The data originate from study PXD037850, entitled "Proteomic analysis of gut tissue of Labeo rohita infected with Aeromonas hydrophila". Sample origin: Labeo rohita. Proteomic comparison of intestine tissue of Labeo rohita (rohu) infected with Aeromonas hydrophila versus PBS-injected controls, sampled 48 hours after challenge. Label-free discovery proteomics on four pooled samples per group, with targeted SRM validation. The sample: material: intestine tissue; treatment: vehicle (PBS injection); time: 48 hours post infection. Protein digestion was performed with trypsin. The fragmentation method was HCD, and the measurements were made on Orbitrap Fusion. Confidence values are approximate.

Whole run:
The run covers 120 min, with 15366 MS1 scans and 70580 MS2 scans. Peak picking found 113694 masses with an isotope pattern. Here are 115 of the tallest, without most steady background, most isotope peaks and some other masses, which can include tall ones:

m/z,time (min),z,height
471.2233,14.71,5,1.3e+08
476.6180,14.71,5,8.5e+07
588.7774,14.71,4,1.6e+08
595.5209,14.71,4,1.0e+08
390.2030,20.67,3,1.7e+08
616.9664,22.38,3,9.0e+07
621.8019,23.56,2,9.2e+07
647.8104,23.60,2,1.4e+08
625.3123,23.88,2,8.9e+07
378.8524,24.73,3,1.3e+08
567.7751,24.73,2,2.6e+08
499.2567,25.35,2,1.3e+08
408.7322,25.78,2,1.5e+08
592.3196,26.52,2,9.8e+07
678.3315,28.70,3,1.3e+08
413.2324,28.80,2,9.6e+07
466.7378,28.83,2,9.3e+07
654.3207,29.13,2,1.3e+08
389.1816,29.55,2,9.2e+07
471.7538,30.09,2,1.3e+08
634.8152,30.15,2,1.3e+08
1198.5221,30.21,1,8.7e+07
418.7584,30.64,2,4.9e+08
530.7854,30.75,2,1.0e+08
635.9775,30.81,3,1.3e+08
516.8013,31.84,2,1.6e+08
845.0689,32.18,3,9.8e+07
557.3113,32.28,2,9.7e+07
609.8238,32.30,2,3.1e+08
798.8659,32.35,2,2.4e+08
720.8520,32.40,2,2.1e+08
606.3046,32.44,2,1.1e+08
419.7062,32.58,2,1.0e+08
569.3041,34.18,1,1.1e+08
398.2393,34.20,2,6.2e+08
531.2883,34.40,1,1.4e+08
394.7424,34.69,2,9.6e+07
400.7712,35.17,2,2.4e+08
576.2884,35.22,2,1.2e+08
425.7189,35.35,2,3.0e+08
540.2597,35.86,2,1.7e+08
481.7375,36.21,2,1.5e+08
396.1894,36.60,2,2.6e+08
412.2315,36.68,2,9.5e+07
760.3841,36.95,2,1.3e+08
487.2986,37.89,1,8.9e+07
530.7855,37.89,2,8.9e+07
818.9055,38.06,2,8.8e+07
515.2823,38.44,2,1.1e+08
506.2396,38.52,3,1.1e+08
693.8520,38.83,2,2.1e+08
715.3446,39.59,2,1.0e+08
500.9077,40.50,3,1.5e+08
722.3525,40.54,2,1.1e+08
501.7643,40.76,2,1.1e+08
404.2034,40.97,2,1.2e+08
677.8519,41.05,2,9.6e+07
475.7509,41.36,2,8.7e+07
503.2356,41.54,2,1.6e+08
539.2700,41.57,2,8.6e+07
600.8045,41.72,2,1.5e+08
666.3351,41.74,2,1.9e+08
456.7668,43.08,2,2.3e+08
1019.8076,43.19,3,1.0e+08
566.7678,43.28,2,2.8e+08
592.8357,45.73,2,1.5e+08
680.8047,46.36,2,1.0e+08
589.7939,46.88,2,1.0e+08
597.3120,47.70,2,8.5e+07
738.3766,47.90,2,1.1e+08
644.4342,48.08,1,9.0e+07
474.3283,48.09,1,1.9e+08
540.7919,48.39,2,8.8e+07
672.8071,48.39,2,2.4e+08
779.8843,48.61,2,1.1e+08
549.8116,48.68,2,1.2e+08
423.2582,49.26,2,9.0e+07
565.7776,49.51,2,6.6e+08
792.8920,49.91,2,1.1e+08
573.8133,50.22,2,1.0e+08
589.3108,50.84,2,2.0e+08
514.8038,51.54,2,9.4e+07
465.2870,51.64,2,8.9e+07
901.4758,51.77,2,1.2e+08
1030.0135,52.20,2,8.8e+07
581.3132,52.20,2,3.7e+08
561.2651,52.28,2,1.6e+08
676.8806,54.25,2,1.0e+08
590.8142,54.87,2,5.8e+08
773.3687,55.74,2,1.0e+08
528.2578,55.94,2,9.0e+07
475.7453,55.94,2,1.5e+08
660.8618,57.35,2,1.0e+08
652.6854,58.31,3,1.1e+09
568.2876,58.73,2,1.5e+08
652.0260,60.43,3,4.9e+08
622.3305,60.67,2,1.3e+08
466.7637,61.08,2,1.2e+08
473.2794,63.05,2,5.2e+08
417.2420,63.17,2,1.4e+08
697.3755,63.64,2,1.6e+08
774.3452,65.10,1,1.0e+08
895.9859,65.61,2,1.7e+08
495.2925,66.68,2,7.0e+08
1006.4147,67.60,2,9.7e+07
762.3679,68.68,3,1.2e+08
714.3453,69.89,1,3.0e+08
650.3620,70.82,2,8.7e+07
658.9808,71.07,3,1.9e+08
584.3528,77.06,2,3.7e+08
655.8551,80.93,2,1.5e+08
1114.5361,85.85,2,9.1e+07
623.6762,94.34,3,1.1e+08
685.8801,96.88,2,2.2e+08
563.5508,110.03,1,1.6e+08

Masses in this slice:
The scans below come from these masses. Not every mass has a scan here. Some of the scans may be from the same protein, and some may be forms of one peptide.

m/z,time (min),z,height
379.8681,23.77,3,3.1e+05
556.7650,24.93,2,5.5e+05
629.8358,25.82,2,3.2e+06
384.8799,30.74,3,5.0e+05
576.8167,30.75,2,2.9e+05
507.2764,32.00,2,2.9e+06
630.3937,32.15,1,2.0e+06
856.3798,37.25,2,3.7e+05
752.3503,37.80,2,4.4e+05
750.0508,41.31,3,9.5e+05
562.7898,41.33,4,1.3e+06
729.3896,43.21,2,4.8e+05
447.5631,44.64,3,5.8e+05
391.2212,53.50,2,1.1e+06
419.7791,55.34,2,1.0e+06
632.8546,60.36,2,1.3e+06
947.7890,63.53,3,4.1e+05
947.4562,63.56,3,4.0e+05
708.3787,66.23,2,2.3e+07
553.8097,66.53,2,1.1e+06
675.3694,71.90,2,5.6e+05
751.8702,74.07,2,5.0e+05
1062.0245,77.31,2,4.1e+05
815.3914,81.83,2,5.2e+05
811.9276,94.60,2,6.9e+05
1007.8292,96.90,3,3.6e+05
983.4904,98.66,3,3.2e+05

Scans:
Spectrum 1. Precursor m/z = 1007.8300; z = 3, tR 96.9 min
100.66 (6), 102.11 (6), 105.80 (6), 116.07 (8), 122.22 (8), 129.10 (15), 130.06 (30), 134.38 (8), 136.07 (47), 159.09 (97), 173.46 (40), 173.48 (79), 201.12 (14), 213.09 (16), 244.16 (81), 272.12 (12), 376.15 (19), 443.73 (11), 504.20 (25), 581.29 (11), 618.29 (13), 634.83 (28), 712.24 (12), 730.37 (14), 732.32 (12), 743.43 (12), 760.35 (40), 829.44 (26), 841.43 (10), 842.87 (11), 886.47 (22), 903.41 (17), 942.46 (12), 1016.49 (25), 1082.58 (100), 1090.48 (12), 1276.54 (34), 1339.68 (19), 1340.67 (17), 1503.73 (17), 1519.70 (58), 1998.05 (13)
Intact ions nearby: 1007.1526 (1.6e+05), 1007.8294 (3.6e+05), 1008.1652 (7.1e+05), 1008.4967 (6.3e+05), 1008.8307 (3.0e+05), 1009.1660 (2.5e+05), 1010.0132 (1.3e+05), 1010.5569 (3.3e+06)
Ions assigned:
244.16  y2+ +PK
903.41  y8+
1016.49  y9+ +L
1519.70  y13+
760.35  y13++
730.37  b7+
829.44  b8+ +V
1082.58  b11+ +GPV
1339.68  b13+ +WA
129.10  y1-H2O+
213.09  int. PD
376.15  int. YPD
504.20  int. PDYQ
732.32  int. PDYQLD
136.07  Imm-Y
159.09  Imm-W
ID: LPIYGGEVGPVWAYPDYQLDC[Carbamidomethyl]VVADPK
Probability: 90%
Competing matches: none close
From: a variant or close relative of Sorting nexin (H4Q32_015086, A0ABQ8LQQ1)

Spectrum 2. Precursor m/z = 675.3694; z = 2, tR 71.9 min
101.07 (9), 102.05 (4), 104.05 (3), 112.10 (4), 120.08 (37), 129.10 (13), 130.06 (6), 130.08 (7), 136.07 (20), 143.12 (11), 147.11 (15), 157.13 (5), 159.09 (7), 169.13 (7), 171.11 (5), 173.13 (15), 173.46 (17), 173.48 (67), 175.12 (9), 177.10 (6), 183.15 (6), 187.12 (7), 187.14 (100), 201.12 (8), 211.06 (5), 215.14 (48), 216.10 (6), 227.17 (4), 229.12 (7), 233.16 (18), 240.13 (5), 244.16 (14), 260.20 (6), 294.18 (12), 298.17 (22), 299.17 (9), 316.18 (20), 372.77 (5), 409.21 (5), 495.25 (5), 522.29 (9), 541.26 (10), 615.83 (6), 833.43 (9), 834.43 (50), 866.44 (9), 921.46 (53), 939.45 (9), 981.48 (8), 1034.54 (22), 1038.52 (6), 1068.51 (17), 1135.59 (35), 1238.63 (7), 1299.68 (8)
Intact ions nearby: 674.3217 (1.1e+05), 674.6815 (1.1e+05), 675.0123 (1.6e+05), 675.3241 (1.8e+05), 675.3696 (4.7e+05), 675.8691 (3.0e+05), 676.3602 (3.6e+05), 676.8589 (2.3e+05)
Ions assigned:
147.11  y1+ +K
294.18  y2+ +F
409.21  y3+ +D
522.29  y4+ +I
834.43  y7+ +PNT
921.46  y8+ +S
1034.54  y9+ +L
1135.59  y10+ +T
215.14  b2+ +TL
316.18  b3+ +T
129.10  y1-H2O+
130.08  y1-NH3+
615.83  y11-H2O++
298.17  b3-H2O+
187.14  a2+
173.13  int. LS-CO
201.12  int. LS
216.10  int. NT
229.12  int. ID
541.26  int. PNTID
120.08  Imm-F
ID: TLTLSPNTIDFK
Probability: 99%
Competing matches: none close
From: Fibroblast growth factor receptor-like 1 (ROHU_005543, A0A498N205)

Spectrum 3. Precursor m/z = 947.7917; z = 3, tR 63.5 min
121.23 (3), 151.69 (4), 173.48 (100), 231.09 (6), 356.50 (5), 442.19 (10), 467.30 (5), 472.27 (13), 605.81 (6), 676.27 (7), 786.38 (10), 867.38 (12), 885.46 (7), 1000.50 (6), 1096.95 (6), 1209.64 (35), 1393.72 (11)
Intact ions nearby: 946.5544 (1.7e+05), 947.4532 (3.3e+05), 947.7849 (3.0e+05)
Ions assigned:
472.27  y4+
786.38  y7+ +ANE
885.46  y8+ +V
1209.64  y11+ +PLN
231.09  b2+ +TE
676.27  b6+
442.19  b4-H2O+
ID: TETQSEPTQDAAEATAPLNVANEPEVK isolated at M+1
Probability: 60%
Competing matches: none close
From: Monocarboxylate transporter 10 (H4Q32_029218, A0ABQ8LS10), if the peptide is right

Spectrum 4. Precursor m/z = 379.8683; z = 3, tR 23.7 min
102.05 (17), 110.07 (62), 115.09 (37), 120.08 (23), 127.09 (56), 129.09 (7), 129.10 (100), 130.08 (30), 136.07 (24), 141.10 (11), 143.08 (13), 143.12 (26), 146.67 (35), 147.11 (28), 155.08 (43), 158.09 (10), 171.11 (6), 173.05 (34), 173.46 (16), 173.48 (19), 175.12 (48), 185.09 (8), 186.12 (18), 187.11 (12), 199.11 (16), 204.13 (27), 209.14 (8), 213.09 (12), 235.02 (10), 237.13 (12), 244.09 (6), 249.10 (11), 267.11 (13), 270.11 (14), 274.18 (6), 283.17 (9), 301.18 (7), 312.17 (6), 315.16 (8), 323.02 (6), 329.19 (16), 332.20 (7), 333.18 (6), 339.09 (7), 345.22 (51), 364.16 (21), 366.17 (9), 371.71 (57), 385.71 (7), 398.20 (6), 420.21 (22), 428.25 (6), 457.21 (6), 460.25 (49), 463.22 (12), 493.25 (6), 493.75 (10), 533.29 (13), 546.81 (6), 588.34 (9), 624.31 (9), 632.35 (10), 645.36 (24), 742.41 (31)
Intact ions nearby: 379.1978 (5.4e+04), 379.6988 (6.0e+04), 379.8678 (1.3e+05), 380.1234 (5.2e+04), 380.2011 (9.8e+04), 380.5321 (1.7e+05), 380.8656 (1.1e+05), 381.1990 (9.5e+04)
Ions assigned:
147.11  y1+ +K
204.13  y2+ +G
333.18  y3+ +E
420.21  y4+ +S
533.29  y5+ +I
632.35  y6+ +V
143.08  b2+ +AA
129.10  y1-H2O+
130.08  y1-NH3+
186.12  y2-H2O+
187.11  y2-NH3+
315.16  y3-H2O+
115.09  a2+
364.16  int. PEH
366.17  int. EHV
463.22  int. PEHV
102.05  Imm-E
110.07  Imm-H
ID: AAPEHVISEGK
Probability: 95%
Competing matches: none close
From: Sulfurtransferase (ROHU_015983, A0A498NM22)
Probably mixed in: GPDGAPGKDGLR, 3+, precursor 380.53. Ions: b2+ 155.08, y1+ 175.12, b3+ 270.11, y3+ 345.22, y4+ 460.25, y5+ 588.34, y6+ 645.36, y7+ 742.41

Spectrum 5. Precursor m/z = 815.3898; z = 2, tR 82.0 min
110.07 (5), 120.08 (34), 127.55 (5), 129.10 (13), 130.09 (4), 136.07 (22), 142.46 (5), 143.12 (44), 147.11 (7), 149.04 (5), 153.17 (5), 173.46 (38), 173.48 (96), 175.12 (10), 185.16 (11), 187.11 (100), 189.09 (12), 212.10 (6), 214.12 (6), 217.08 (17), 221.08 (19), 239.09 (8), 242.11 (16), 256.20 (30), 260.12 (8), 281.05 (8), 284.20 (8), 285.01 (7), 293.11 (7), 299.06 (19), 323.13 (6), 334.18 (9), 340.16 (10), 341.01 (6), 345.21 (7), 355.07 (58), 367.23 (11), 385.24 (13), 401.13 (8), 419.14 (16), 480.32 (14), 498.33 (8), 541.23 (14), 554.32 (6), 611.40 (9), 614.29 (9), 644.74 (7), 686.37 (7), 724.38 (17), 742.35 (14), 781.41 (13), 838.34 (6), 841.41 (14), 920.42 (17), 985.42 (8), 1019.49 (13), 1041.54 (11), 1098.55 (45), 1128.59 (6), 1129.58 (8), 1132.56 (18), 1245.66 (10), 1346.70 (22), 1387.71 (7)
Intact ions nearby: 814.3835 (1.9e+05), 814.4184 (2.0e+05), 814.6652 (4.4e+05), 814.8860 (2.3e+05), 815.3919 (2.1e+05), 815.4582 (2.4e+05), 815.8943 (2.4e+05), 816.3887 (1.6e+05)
Ions assigned:
175.12  y1+ +R
614.29  y4+ +YEF
742.35  y5+ +Q
841.41  y6+ +V
1041.54  y8+ +SL
1098.55  y9+ +G
217.08  b2+ +SE
419.14  b4+ +SD
401.13  b4-H2O+
189.09  a2+
120.08  Imm-F
136.07  Imm-Y
ID: SESDIGSLVQYEFR
Probability: 99%
Competing matches: none close
From: Fibroblast growth factor receptor-like 1 (ROHU_005543, A0A498N205)

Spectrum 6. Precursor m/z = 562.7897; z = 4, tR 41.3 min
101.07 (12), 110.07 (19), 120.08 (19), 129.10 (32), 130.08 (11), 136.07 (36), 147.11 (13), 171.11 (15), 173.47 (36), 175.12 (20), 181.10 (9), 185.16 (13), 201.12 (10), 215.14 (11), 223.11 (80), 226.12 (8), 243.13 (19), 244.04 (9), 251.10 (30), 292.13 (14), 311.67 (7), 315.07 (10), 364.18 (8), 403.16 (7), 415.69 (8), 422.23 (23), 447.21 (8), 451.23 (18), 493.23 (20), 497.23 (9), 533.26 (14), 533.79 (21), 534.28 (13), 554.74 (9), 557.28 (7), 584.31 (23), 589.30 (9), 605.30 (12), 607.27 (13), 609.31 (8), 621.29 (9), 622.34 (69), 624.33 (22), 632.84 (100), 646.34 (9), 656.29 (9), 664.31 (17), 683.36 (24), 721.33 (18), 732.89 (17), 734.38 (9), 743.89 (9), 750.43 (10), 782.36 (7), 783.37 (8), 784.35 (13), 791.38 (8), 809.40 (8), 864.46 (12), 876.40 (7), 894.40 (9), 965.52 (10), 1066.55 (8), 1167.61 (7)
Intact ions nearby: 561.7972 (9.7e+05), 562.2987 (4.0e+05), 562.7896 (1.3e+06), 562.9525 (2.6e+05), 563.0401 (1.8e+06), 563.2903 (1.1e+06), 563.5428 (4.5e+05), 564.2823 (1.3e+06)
Ions assigned:
175.12  y1+ +R
622.34  y5+
311.67  y5++
750.43  y6+ +K
965.52  y8+ +TN
533.79  y9++ +T
1167.61  y10+ +T
584.31  y10++
632.84  y11++ +P
422.23  y11+++
683.36  y12++ +T
732.89  y13++ +V
251.10  b2+ +SY
364.18  b3+ +I
493.23  b4+ +E
656.29  b5+ +Y
784.35  b6+ +Q
605.30  y5-NH3+
624.33  y11-NH3++
223.11  a2+
201.12  int. VT
215.14  int. IE-CO
243.13  int. IE
292.13  int. YQ
101.07  Imm-Q
110.07  Imm-H
136.07  Imm-Y
ID: SYIEYQVTPTTTNKPVNHR
Probability: 99%
Competing matches: none close
From: Sorting nexin (H4Q32_015086, A0ABQ8LQQ1)

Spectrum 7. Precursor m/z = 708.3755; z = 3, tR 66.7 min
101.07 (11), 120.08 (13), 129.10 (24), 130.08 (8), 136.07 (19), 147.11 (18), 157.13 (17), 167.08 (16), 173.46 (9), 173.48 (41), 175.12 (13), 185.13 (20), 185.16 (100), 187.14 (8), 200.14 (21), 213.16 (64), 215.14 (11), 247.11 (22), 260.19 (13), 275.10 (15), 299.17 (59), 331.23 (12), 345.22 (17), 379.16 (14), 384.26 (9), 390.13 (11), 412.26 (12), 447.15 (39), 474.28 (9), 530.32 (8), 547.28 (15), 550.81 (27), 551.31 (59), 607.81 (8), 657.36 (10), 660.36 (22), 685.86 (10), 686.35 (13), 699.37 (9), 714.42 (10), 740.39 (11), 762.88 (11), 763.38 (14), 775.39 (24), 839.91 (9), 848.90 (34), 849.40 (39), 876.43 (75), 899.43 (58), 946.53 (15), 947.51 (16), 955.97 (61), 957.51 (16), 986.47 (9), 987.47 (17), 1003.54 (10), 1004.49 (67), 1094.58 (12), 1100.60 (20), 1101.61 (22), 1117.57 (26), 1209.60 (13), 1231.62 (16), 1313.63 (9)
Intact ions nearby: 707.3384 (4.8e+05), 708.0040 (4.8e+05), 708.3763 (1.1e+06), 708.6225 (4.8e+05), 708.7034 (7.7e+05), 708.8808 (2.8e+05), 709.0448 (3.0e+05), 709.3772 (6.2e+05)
Ions assigned:
147.11  y1+ +K
260.19  y2+ +I
331.23  y3+ +A
530.32  y5+ +AQ
1094.58  y10+
1209.60  y11+ +D
762.88  y14++ +SDI
848.90  y16++ +GD
899.43  y17++ +T
955.97  y18++ +I
213.16  b2+ +IV
129.10  y1-H2O+
130.08  y1-NH3+
185.16  a2+
101.07  Imm-Q
763.38  y14++ isotope
849.40  y16++ isotope
ID: IVITGDSDIDHDQALAQAIK
Probability: 90%
Competing matches: none close
From: Isoform X6 (ROHU_012445, A0A498LKM0)

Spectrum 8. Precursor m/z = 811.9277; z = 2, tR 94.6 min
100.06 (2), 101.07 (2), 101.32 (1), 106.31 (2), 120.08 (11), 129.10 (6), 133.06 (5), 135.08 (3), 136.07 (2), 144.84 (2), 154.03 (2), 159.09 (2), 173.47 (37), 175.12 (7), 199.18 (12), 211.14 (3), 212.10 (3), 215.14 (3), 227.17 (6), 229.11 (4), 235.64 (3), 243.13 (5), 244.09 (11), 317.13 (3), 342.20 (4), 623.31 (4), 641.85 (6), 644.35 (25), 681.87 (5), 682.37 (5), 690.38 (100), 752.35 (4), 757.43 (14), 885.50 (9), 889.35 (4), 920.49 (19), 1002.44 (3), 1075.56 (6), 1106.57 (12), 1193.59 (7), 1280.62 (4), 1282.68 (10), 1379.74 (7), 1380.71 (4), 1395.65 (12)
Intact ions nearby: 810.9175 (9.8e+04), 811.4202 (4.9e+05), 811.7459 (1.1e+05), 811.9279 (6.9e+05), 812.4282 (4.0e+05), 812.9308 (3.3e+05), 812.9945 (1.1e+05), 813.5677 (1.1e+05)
Ions assigned:
175.12  y1+ +R
644.35  y5+
757.43  y6+ +L
920.49  y7+ +Y
1106.57  y8+ +W
1193.59  y9+ +S
1280.62  y10+ +S
1395.65  y11+ +D
227.17  b2+ +IL
342.20  b3+ +D
1075.56  b9+
199.18  a2+
101.07  Imm-Q
136.07  Imm-Y
159.09  Imm-W
ID: ILDSSWYLPIMQR isolated at M+1
Probability: 99%
Competing matches: none close
From: Sulfurtransferase (ROHU_015983, A0A498NM22)

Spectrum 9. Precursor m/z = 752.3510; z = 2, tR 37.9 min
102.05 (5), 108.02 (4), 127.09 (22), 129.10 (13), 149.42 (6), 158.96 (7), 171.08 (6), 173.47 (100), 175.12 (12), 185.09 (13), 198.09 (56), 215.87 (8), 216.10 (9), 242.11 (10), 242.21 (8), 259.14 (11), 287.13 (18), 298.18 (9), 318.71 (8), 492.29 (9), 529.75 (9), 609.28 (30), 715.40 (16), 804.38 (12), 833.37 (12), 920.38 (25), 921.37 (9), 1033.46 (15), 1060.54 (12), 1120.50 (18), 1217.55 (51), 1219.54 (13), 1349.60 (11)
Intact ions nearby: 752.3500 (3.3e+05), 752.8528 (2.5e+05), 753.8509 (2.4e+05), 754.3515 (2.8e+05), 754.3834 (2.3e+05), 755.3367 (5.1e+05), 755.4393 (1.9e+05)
Ions assigned:
833.37  y9+
920.38  y10+ +S
1033.46  y11+ +I
1120.50  y12+ +S
1217.55  y13+ +P
609.28  y13++
216.10  b3+ +GSA
287.13  b4+ +A
129.10  y1-H2O+
198.09  b3-H2O+
259.14  a4+
185.09  int. PS
298.18  int. PSI
102.05  Imm-E
ID: GSAAPSISEDGAADAGK
Probability: 90%
Competing matches: none close
From: Large neutral amino acids transporter small subunit 2 (ROHU_024122, A0A498MP10)

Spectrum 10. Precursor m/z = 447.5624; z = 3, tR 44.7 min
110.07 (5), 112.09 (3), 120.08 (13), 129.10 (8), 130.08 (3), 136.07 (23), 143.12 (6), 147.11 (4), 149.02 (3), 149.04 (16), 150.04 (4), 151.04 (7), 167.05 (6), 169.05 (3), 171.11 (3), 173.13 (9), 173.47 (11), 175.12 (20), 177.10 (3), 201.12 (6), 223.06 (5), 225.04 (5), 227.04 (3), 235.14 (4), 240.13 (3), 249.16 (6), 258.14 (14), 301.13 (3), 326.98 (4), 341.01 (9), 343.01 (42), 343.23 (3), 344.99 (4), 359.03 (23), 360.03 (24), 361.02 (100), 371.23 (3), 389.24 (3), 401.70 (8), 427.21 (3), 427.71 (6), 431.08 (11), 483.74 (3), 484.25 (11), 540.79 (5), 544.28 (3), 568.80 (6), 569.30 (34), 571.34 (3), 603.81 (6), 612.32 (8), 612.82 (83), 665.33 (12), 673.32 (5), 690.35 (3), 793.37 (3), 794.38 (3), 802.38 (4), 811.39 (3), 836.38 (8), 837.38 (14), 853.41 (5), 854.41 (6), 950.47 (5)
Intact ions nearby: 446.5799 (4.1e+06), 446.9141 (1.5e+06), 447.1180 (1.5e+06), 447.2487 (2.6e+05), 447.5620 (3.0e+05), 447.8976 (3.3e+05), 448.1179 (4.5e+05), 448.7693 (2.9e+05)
Ions assigned:
175.12  y1+ +R
665.33  y7+
802.38  y8+ +H
401.70  y8++
235.14  a2+
110.07  Imm-H
112.09  Imm-R-NH3
120.08  Imm-F
136.07  Imm-Y
ID: VYIYHGSAAGFR
Probability: 90%
Competing matches: none close
From: Fibroblast growth factor receptor-like 1 (ROHU_005543, A0A498N205)

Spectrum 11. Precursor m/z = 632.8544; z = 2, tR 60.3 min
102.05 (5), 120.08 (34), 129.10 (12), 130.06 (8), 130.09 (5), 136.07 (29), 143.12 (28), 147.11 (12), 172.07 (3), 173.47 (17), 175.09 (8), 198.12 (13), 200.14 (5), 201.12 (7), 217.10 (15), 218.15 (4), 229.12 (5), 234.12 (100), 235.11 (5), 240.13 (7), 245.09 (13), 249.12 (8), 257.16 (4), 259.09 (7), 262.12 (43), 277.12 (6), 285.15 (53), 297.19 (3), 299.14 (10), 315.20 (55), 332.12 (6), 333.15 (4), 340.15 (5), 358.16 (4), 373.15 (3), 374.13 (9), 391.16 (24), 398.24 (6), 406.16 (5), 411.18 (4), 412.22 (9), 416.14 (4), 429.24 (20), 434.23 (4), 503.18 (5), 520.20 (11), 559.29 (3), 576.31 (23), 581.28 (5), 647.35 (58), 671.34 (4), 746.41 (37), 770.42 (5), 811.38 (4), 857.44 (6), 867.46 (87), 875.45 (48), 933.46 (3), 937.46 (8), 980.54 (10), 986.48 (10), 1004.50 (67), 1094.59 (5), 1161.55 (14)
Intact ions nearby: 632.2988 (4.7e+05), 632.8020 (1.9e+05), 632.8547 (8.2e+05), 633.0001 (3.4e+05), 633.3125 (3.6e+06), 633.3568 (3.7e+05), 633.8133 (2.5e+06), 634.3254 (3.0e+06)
Ions assigned:
147.11  y1+ +K
867.46  y7+
434.23  y7++
980.54  y8+ +L
285.15  b3+ +VQG
398.24  b4+ +L
129.10  y1-H2O+
130.09  y1-NH3+
200.14  a2+
257.16  a3+
102.05  Imm-E
ID: VQGLVNHLQEK
Probability: 80%
Competing matches: none close
From: NFX1-type zinc finger-containing 1-like protein (ROHU_034334, A0A498L5P4), if the peptide is right

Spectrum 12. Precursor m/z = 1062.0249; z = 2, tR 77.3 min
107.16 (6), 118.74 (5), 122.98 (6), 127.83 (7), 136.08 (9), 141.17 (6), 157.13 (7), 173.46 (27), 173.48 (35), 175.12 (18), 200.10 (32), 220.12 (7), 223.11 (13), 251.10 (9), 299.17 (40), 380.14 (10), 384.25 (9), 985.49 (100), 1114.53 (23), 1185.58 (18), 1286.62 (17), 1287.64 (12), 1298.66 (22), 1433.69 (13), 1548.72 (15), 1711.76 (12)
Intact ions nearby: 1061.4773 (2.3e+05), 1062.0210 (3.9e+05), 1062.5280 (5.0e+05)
Ions assigned:
175.12  y1+ +R
985.49  y9+
1114.53  y10+ +E
1185.58  y11+ +A
1286.62  y12+ +T
1433.69  y13+ +F
1548.72  y14+ +D
200.10  b2+ +AQ
299.17  b3+ +V
136.08  Imm-Y
ID: AQVLYDFTAEPGNNELSVR
Probability: 99%
Competing matches: none close
From: Sorting nexin (H4Q32_015086, A0ABQ8LQQ1)

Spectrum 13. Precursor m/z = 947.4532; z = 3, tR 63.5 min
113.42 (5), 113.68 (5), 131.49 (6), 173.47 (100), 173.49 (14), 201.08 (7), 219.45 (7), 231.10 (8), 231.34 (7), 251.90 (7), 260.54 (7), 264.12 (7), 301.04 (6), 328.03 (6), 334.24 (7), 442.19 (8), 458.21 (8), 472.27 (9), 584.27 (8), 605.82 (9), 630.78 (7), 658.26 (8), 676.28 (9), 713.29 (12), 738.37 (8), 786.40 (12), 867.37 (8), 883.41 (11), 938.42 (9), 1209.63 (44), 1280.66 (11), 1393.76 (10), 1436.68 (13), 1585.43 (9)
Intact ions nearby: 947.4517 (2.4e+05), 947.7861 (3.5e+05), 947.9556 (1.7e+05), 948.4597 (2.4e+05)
Ions assigned:
472.27  y4+
786.40  y7+ +ANE
1209.63  y11+
231.10  b2+ +TE
442.19  b4-H2O+
658.26  b6-H2O+
ID: TETQSEPTQDAAEATAPLNVANEPEVK
Probability: 60%
Competing matches: none close
From: Monocarboxylate transporter 10 (H4Q32_029218, A0ABQ8LS10), if the peptide is right

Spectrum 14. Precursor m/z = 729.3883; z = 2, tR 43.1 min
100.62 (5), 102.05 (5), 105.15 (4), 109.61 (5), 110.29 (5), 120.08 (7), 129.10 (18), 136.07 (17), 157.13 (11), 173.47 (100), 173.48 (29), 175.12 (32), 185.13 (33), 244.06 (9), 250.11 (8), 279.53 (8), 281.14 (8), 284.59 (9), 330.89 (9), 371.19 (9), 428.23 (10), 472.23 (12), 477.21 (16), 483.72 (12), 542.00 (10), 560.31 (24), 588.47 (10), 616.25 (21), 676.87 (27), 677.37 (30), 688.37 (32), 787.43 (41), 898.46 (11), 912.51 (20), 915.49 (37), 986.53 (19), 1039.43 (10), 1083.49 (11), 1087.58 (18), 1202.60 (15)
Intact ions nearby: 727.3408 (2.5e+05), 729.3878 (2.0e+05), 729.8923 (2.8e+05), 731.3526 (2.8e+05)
Ions assigned:
175.12  y1+ +R
560.31  y6+
688.37  y7+ +Q
787.43  y8+ +V
915.49  y9+ +Q
986.53  y10+ +A
1087.58  y11+ +T
1202.60  y12+ +D
185.13  b2+ +LA
371.19  b4+ +AD
472.23  b5+ +T
898.46  b9+
157.13  a2+
ID: LAADTAQVQGATGVR
Probability: 99%
Competing matches: none close
From: ABC-type xenobiotic transporter (ROHU_004965, A0A498N7F2)

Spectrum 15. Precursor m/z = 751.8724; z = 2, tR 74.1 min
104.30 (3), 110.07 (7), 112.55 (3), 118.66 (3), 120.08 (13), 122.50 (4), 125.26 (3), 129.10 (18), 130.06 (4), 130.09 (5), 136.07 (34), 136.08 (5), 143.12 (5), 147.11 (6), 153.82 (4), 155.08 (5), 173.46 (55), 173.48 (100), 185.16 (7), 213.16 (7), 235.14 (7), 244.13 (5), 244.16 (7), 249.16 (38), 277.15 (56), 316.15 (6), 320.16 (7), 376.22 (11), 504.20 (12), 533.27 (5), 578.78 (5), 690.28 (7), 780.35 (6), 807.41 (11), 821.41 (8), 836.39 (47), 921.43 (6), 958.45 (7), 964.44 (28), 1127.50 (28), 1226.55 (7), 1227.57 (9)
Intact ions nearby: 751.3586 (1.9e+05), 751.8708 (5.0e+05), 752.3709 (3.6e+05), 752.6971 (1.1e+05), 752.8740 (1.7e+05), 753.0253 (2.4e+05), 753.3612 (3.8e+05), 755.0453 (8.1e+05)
Ions assigned:
147.11  y1+ +K
836.39  y7+
964.44  y9+ +GA
1127.50  y10+ +Y
277.15  b2+ +YL
376.22  b3+ +V
821.41  b8+
129.10  y1-H2O+
130.09  y1-NH3+
249.16  a2+
155.08  int. PG
185.16  int. LV-CO
213.16  int. LV
320.16  int. VYG
504.20  int. PGAYD
690.28  int. PGAYDW
136.07  Imm-Y
ID: YLVYGAPGAYDWK
Probability: 99%
Competing matches: none close
From: Fibroblast growth factor receptor-like 1 (ROHU_005543, A0A498N205)

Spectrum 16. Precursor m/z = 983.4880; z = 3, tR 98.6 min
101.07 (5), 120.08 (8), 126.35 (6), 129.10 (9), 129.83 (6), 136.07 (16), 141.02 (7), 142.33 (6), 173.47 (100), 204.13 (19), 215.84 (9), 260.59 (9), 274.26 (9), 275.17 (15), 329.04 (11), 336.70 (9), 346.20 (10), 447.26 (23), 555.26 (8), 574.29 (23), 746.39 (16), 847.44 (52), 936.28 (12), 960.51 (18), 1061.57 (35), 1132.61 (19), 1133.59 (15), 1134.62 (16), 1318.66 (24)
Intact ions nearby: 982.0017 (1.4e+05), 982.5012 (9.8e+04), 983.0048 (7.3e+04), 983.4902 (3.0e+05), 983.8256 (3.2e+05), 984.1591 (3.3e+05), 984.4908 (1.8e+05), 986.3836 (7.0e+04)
Ions assigned:
204.13  y2+ +GK
275.17  y3+ +A
346.20  y4+ +A
447.26  y5+ +T
746.39  y8+ +DAL
960.51  y10+ +LT
1061.57  y11+ +T
1132.61  y12+ +A
1318.66  y14+ +GE
574.29  b5+
847.44  b8+ +SSV
129.10  y1-H2O+
101.07  Imm-Q
120.08  Imm-F
136.07  Imm-Y
ID: AFQNLSSVFISSGYEGEATLTDALTAAGK
Probability: 90%
Competing matches: none close
From: Sorting nexin (H4Q32_015086, A0ABQ8LQQ1)

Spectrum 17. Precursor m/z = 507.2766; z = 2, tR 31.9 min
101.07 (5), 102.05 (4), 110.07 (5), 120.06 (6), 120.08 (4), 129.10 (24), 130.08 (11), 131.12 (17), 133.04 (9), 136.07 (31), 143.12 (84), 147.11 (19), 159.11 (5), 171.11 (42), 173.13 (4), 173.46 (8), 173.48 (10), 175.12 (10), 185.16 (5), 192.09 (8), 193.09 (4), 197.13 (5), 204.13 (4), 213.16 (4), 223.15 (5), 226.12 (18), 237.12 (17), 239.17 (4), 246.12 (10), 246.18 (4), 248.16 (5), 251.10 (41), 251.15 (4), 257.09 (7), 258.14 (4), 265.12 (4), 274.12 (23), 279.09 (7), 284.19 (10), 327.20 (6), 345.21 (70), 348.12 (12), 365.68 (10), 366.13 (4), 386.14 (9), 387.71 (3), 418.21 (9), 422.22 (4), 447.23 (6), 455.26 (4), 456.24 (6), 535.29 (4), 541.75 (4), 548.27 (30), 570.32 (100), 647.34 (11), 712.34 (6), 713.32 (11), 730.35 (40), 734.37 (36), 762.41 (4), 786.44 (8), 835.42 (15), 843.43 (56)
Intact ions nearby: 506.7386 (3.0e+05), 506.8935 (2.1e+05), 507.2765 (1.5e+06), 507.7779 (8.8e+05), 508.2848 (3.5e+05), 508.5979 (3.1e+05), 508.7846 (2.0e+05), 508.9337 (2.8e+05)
Ions assigned:
147.11  y1+ +K
248.16  y2+ +T
345.21  y3+ +P
570.32  y5+ +PQ
730.35  y6+ +C[Carbamidomethyl]
365.68  y6++
843.43  y7+ +L
422.22  y7++
171.11  b2+ +AV
284.19  b3+ +L
129.10  y1-H2O+
130.08  y1-NH3+
327.20  y3-H2O+
455.26  y4-H2O+
456.24  y4-NH3+
712.34  y6-H2O+
713.32  y6-NH3+
143.12  a2+
185.16  int. VL-CO
213.16  int. VL
226.12  int. PQ
246.12  int. LC[Carbamidomethyl]-CO
274.12  int. LC[Carbamidomethyl]
386.14  int. C[Carbamidomethyl]PQ
101.07  Imm-Q
133.04  Imm-C(cam)
ID: AVLC[Carbamidomethyl]PQPTK
Probability: 99%
Competing matches: none close
From: small monomeric GTPase (ROHU_034956, A0A498L2T7)

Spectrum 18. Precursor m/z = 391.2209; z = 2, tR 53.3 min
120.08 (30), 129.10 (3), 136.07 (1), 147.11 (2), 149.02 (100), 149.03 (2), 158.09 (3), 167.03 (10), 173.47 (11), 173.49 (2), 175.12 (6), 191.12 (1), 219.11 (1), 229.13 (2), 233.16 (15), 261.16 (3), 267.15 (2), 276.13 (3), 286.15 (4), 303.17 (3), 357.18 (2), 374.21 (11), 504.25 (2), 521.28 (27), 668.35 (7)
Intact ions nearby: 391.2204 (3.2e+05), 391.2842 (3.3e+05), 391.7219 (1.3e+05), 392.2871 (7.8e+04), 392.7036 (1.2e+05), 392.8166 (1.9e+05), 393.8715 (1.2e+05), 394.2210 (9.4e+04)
Ions assigned:
175.12  y1+ +R
303.17  y3+ +GA
374.21  y4+ +A
521.28  y5+ +F
668.35  y6+ +F
261.16  b2+ +LF
158.09  y1-NH3+
229.13  y2-NH3+
286.15  y3-NH3+
357.18  y4-NH3+
504.25  y5-NH3+
233.16  a2+
191.12  int. FA-CO
219.11  int. FA
276.13  int. FAG
120.08  Imm-F
ID: LFFAGAR
Probability: 99%
Competing matches: none close
From: Large neutral amino acids transporter small subunit 2 (ROHU_024122, A0A498MP10)

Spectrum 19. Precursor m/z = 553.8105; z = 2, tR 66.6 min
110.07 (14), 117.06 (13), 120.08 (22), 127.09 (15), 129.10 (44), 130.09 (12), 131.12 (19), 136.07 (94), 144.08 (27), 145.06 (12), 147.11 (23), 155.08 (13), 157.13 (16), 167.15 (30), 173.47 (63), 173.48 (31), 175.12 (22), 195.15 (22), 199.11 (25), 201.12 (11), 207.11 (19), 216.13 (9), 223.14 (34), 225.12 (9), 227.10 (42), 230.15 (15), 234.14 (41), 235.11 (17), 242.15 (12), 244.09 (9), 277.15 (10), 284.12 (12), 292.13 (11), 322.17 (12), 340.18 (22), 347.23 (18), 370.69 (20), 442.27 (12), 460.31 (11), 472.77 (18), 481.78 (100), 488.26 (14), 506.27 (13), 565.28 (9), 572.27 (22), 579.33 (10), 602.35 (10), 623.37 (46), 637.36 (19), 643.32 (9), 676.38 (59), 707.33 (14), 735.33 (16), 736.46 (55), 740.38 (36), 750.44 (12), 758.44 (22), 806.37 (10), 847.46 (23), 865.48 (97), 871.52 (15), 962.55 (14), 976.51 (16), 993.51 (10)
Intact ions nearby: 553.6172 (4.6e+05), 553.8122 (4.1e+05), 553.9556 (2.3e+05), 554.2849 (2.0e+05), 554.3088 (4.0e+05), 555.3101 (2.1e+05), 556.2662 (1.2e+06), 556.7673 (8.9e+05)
Ions assigned:
147.11  y1+ +K
234.14  y2+ +S
347.23  y3+ +L
460.31  y4+ +L
623.37  y5+ +Y
736.46  y6+ +L
962.55  y8+ +PE
481.78  y8++
145.06  b2+ +SG
129.10  y1-H2O+
130.09  y1-NH3+
216.13  y2-H2O+
472.77  y8-H2O++
117.06  a2+
284.12  int. GPE
340.18  int. PEL
136.07  Imm-Y
ID: SGPELYLLSK
Probability: 99%
Competing matches: none close
From: Sorting nexin (H4Q32_015086, A0ABQ8LQQ1)

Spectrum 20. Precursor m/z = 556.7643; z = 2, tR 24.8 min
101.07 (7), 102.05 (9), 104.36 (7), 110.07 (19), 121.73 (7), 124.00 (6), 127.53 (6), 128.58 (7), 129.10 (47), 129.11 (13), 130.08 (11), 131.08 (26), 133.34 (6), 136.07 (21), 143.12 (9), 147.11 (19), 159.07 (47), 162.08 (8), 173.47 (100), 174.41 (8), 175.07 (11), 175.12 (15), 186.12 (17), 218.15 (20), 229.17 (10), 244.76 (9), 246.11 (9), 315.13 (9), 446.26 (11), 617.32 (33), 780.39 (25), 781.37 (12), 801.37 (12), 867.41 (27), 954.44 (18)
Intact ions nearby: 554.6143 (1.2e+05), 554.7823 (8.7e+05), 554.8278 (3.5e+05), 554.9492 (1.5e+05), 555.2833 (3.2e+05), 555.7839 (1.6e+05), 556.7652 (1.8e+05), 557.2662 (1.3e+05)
Ions assigned:
147.11  y1+ +K
218.15  y2+ +A
446.26  y4+ +VE
617.32  y6+ +GN
780.39  y7+ +Y
867.41  y8+ +S
954.44  y9+ +S
159.07  b2+ +TG
246.11  b3+ +S
129.10  y1-H2O+
130.08  y1-NH3+
315.13  b4-H2O+
131.08  a2+
175.07  int. SS
102.05  Imm-E
136.07  Imm-Y
ID: TGSSYGNVEAK
Probability: 99%
Competing matches: none close
From: 1-acyl-sn-glycerol-3-phosphate acyltransferase gamma-like isoform X1 (ROHU_016422, A0A498NKN5)

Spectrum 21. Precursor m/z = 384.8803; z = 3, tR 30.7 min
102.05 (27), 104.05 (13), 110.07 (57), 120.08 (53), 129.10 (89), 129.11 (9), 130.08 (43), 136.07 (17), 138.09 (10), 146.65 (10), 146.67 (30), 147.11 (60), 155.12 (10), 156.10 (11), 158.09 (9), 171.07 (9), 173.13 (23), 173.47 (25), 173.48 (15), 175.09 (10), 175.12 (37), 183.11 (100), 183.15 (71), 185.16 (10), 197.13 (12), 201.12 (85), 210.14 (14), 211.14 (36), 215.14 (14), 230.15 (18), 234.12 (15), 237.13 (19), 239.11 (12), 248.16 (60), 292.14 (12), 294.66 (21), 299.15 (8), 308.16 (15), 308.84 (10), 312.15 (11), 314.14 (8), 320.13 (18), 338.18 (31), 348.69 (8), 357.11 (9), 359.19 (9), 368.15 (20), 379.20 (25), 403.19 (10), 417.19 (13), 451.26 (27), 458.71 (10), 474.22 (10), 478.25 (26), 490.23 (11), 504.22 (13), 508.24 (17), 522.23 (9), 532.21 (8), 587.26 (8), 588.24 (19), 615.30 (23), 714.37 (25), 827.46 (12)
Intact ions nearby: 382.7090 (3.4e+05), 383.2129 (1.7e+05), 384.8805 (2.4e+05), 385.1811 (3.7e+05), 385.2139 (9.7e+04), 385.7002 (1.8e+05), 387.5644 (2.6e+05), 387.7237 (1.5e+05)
Ions assigned:
147.11  y1+ +K
248.16  y2+ +T
478.25  y4+ +TE
615.30  y5+ +H
308.16  y5++
714.37  y6+ +V
827.46  y7+ +I
308.84  y8+++ +P
129.10  y1-H2O+
130.08  y1-NH3+
230.15  y2-H2O+
359.19  y3-H2O+
299.15  y5-H2O++
348.69  y6-H2O++
201.12  a2+
379.20  p-NH3+++
338.18  int. VHT
368.15  int. HTE
451.26  int. IVHT
102.05  Imm-E
110.07  Imm-H
ID: DIPIVHTETK
Probability: 90%
Competing matches: none close

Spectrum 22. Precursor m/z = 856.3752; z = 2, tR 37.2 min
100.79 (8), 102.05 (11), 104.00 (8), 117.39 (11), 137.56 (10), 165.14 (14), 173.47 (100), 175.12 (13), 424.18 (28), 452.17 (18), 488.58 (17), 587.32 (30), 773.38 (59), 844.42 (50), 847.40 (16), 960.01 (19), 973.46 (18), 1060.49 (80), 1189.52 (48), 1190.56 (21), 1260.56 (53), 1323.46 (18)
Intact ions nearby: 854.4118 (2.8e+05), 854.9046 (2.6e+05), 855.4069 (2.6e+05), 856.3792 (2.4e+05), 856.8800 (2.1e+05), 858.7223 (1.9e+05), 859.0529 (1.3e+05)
Ions assigned:
175.12  y1+ +R
587.32  y6+
773.38  y8+ +GE
844.42  y9+ +A
973.46  y10+ +E
1060.49  y11+ +S
1189.52  y12+ +E
1260.56  y13+ +A
452.17  b5+
424.18  a5+
102.05  Imm-E
ID: SSGGYAESEAGEGGAINR
Probability: 90%
Competing matches: none close
From: Sorting nexin (H4Q32_015086, A0ABQ8LQQ1)

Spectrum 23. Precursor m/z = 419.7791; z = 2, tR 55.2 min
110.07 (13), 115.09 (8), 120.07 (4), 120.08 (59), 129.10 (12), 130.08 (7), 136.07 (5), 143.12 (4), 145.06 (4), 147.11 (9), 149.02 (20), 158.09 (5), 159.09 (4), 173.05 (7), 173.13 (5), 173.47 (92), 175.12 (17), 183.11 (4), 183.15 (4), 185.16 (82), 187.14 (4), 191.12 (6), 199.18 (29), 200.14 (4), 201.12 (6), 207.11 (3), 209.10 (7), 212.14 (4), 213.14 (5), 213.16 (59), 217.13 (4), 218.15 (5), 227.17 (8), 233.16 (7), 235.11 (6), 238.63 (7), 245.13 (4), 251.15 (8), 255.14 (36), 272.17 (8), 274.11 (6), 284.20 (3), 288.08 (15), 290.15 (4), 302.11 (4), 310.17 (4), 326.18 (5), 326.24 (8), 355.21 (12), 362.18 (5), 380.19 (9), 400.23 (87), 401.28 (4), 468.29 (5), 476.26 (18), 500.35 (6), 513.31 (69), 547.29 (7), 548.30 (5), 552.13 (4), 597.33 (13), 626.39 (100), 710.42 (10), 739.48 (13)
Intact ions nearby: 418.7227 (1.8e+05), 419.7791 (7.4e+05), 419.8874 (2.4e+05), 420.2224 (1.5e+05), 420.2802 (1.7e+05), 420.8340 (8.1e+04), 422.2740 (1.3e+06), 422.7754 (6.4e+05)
Ions assigned:
175.12  y1+ +R
272.17  y2+ +P
400.23  y4+ +GA
513.31  y5+ +I
626.39  y6+ +L
739.48  y7+ +L
213.16  b2+ +VL
326.24  b3+ +L
158.09  y1-NH3+
255.14  y2-NH3+
326.18  y3-NH3+
185.16  a2+
199.18  int. LL-CO
227.17  int. LL
284.20  int. LIG
ID: VLLIGAPR
Probability: 99%
Competing matches: none close
From: a variant or close relative of Fibroblast growth factor receptor-like 1 (ROHU_005543, A0A498N205)

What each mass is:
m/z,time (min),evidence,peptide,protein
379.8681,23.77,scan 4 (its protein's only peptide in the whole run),AAPEHVISEGK,Sulfurtransferase (A0A498NM22) (rests on one peptide)
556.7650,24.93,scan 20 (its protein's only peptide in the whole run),TGSSYGNVEAK,1-acyl-sn-glycerol-3-phosphate acyltransferase gamma-like isoform X1 (A0A498NKN5) (rests on one peptide)
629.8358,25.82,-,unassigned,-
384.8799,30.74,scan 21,DIPIVHTETK,-
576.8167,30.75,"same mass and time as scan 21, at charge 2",DIPIVHTETK,-
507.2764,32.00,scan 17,AVLC[Carbamidomethyl]PQPTK,small monomeric GTPase (A0A498L2T7)
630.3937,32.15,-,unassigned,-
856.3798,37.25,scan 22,SSGGYAESEAGEGGAINR,Sorting nexin (A0ABQ8LQQ1)
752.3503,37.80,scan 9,GSAAPSISEDGAADAGK,Large neutral amino acids transporter small subunit 2 (A0A498MP10)
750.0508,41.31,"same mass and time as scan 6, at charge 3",SYIEYQVTPTTTNKPVNHR,Sorting nexin (A0ABQ8LQQ1)
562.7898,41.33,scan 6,SYIEYQVTPTTTNKPVNHR,Sorting nexin (A0ABQ8LQQ1)
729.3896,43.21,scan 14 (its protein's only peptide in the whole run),LAADTAQVQGATGVR,ABC-type xenobiotic transporter (A0A498N7F2) (rests on one peptide)
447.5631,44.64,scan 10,VYIYHGSAAGFR,Fibroblast growth factor receptor-like 1 (A0A498N205)
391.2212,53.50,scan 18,LFFAGAR,Large neutral amino acids transporter small subunit 2 (A0A498MP10)
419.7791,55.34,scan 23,VLLIGAPR,a variant or close relative of Fibroblast growth factor receptor-like 1 (A0A498N205)
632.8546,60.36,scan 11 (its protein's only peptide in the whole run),VQGLVNHLQEK (uncertain),"NFX1-type zinc finger-containing 1-like protein (A0A498L5P4), if the peptide is right (rests on one peptide)"
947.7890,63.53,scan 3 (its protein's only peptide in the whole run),TETQSEPTQDAAEATAPLNVANEPEVK isolated at M+1 (uncertain),"Monocarboxylate transporter 10 (A0ABQ8LS10), if the peptide is right (rests on one peptide)"
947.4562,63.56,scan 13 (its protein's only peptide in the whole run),TETQSEPTQDAAEATAPLNVANEPEVK (uncertain),"Monocarboxylate transporter 10 (A0ABQ8LS10), if the peptide is right (rests on one peptide)"
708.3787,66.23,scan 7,IVITGDSDIDHDQALAQAIK,Isoform X6 (A0A498LKM0)
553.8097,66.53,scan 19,SGPELYLLSK,Sorting nexin (A0ABQ8LQQ1)
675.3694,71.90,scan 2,TLTLSPNTIDFK,Fibroblast growth factor receptor-like 1 (A0A498N205)
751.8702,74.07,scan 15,YLVYGAPGAYDWK,Fibroblast growth factor receptor-like 1 (A0A498N205)
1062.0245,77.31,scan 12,AQVLYDFTAEPGNNELSVR,Sorting nexin (A0ABQ8LQQ1)
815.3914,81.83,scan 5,SESDIGSLVQYEFR,Fibroblast growth factor receptor-like 1 (A0A498N205)
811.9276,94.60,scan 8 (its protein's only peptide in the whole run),ILDSSWYLPIMQR isolated at M+1,Sulfurtransferase (A0A498NM22) (rests on one peptide)
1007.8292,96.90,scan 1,LPIYGGEVGPVWAYPDYQLDC[Carbamidomethyl]VVADPK,a variant or close relative of Sorting nexin (A0ABQ8LQQ1)
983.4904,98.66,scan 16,AFQNLSSVFISSGYEGEATLTDALTAAGK,Sorting nexin (A0ABQ8LQQ1)

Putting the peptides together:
- Scans 1, 6, 12, 16, 19 and 22: 6 peptides of Sorting nexin (H4Q32_015086, A0ABQ8LQQ1) or of its close relatives.
- Scans 2, 5, 10, 15 and 23: 5 peptides of Fibroblast growth factor receptor-like 1 (ROHU_005543, A0A498N205) or of its close relatives.
- Scans 4 and 8: 2 peptides of Sulfurtransferase (ROHU_015983, A0A498NM22). These scans cover residues 29-41 and 282-292 of its 297 residues.
- Scans 9 and 18: 2 peptides of Large neutral amino acids transporter small subunit 2 (ROHU_024122, A0A498MP10). These scans cover residues 9-25 and 337-343 of its 529 residues.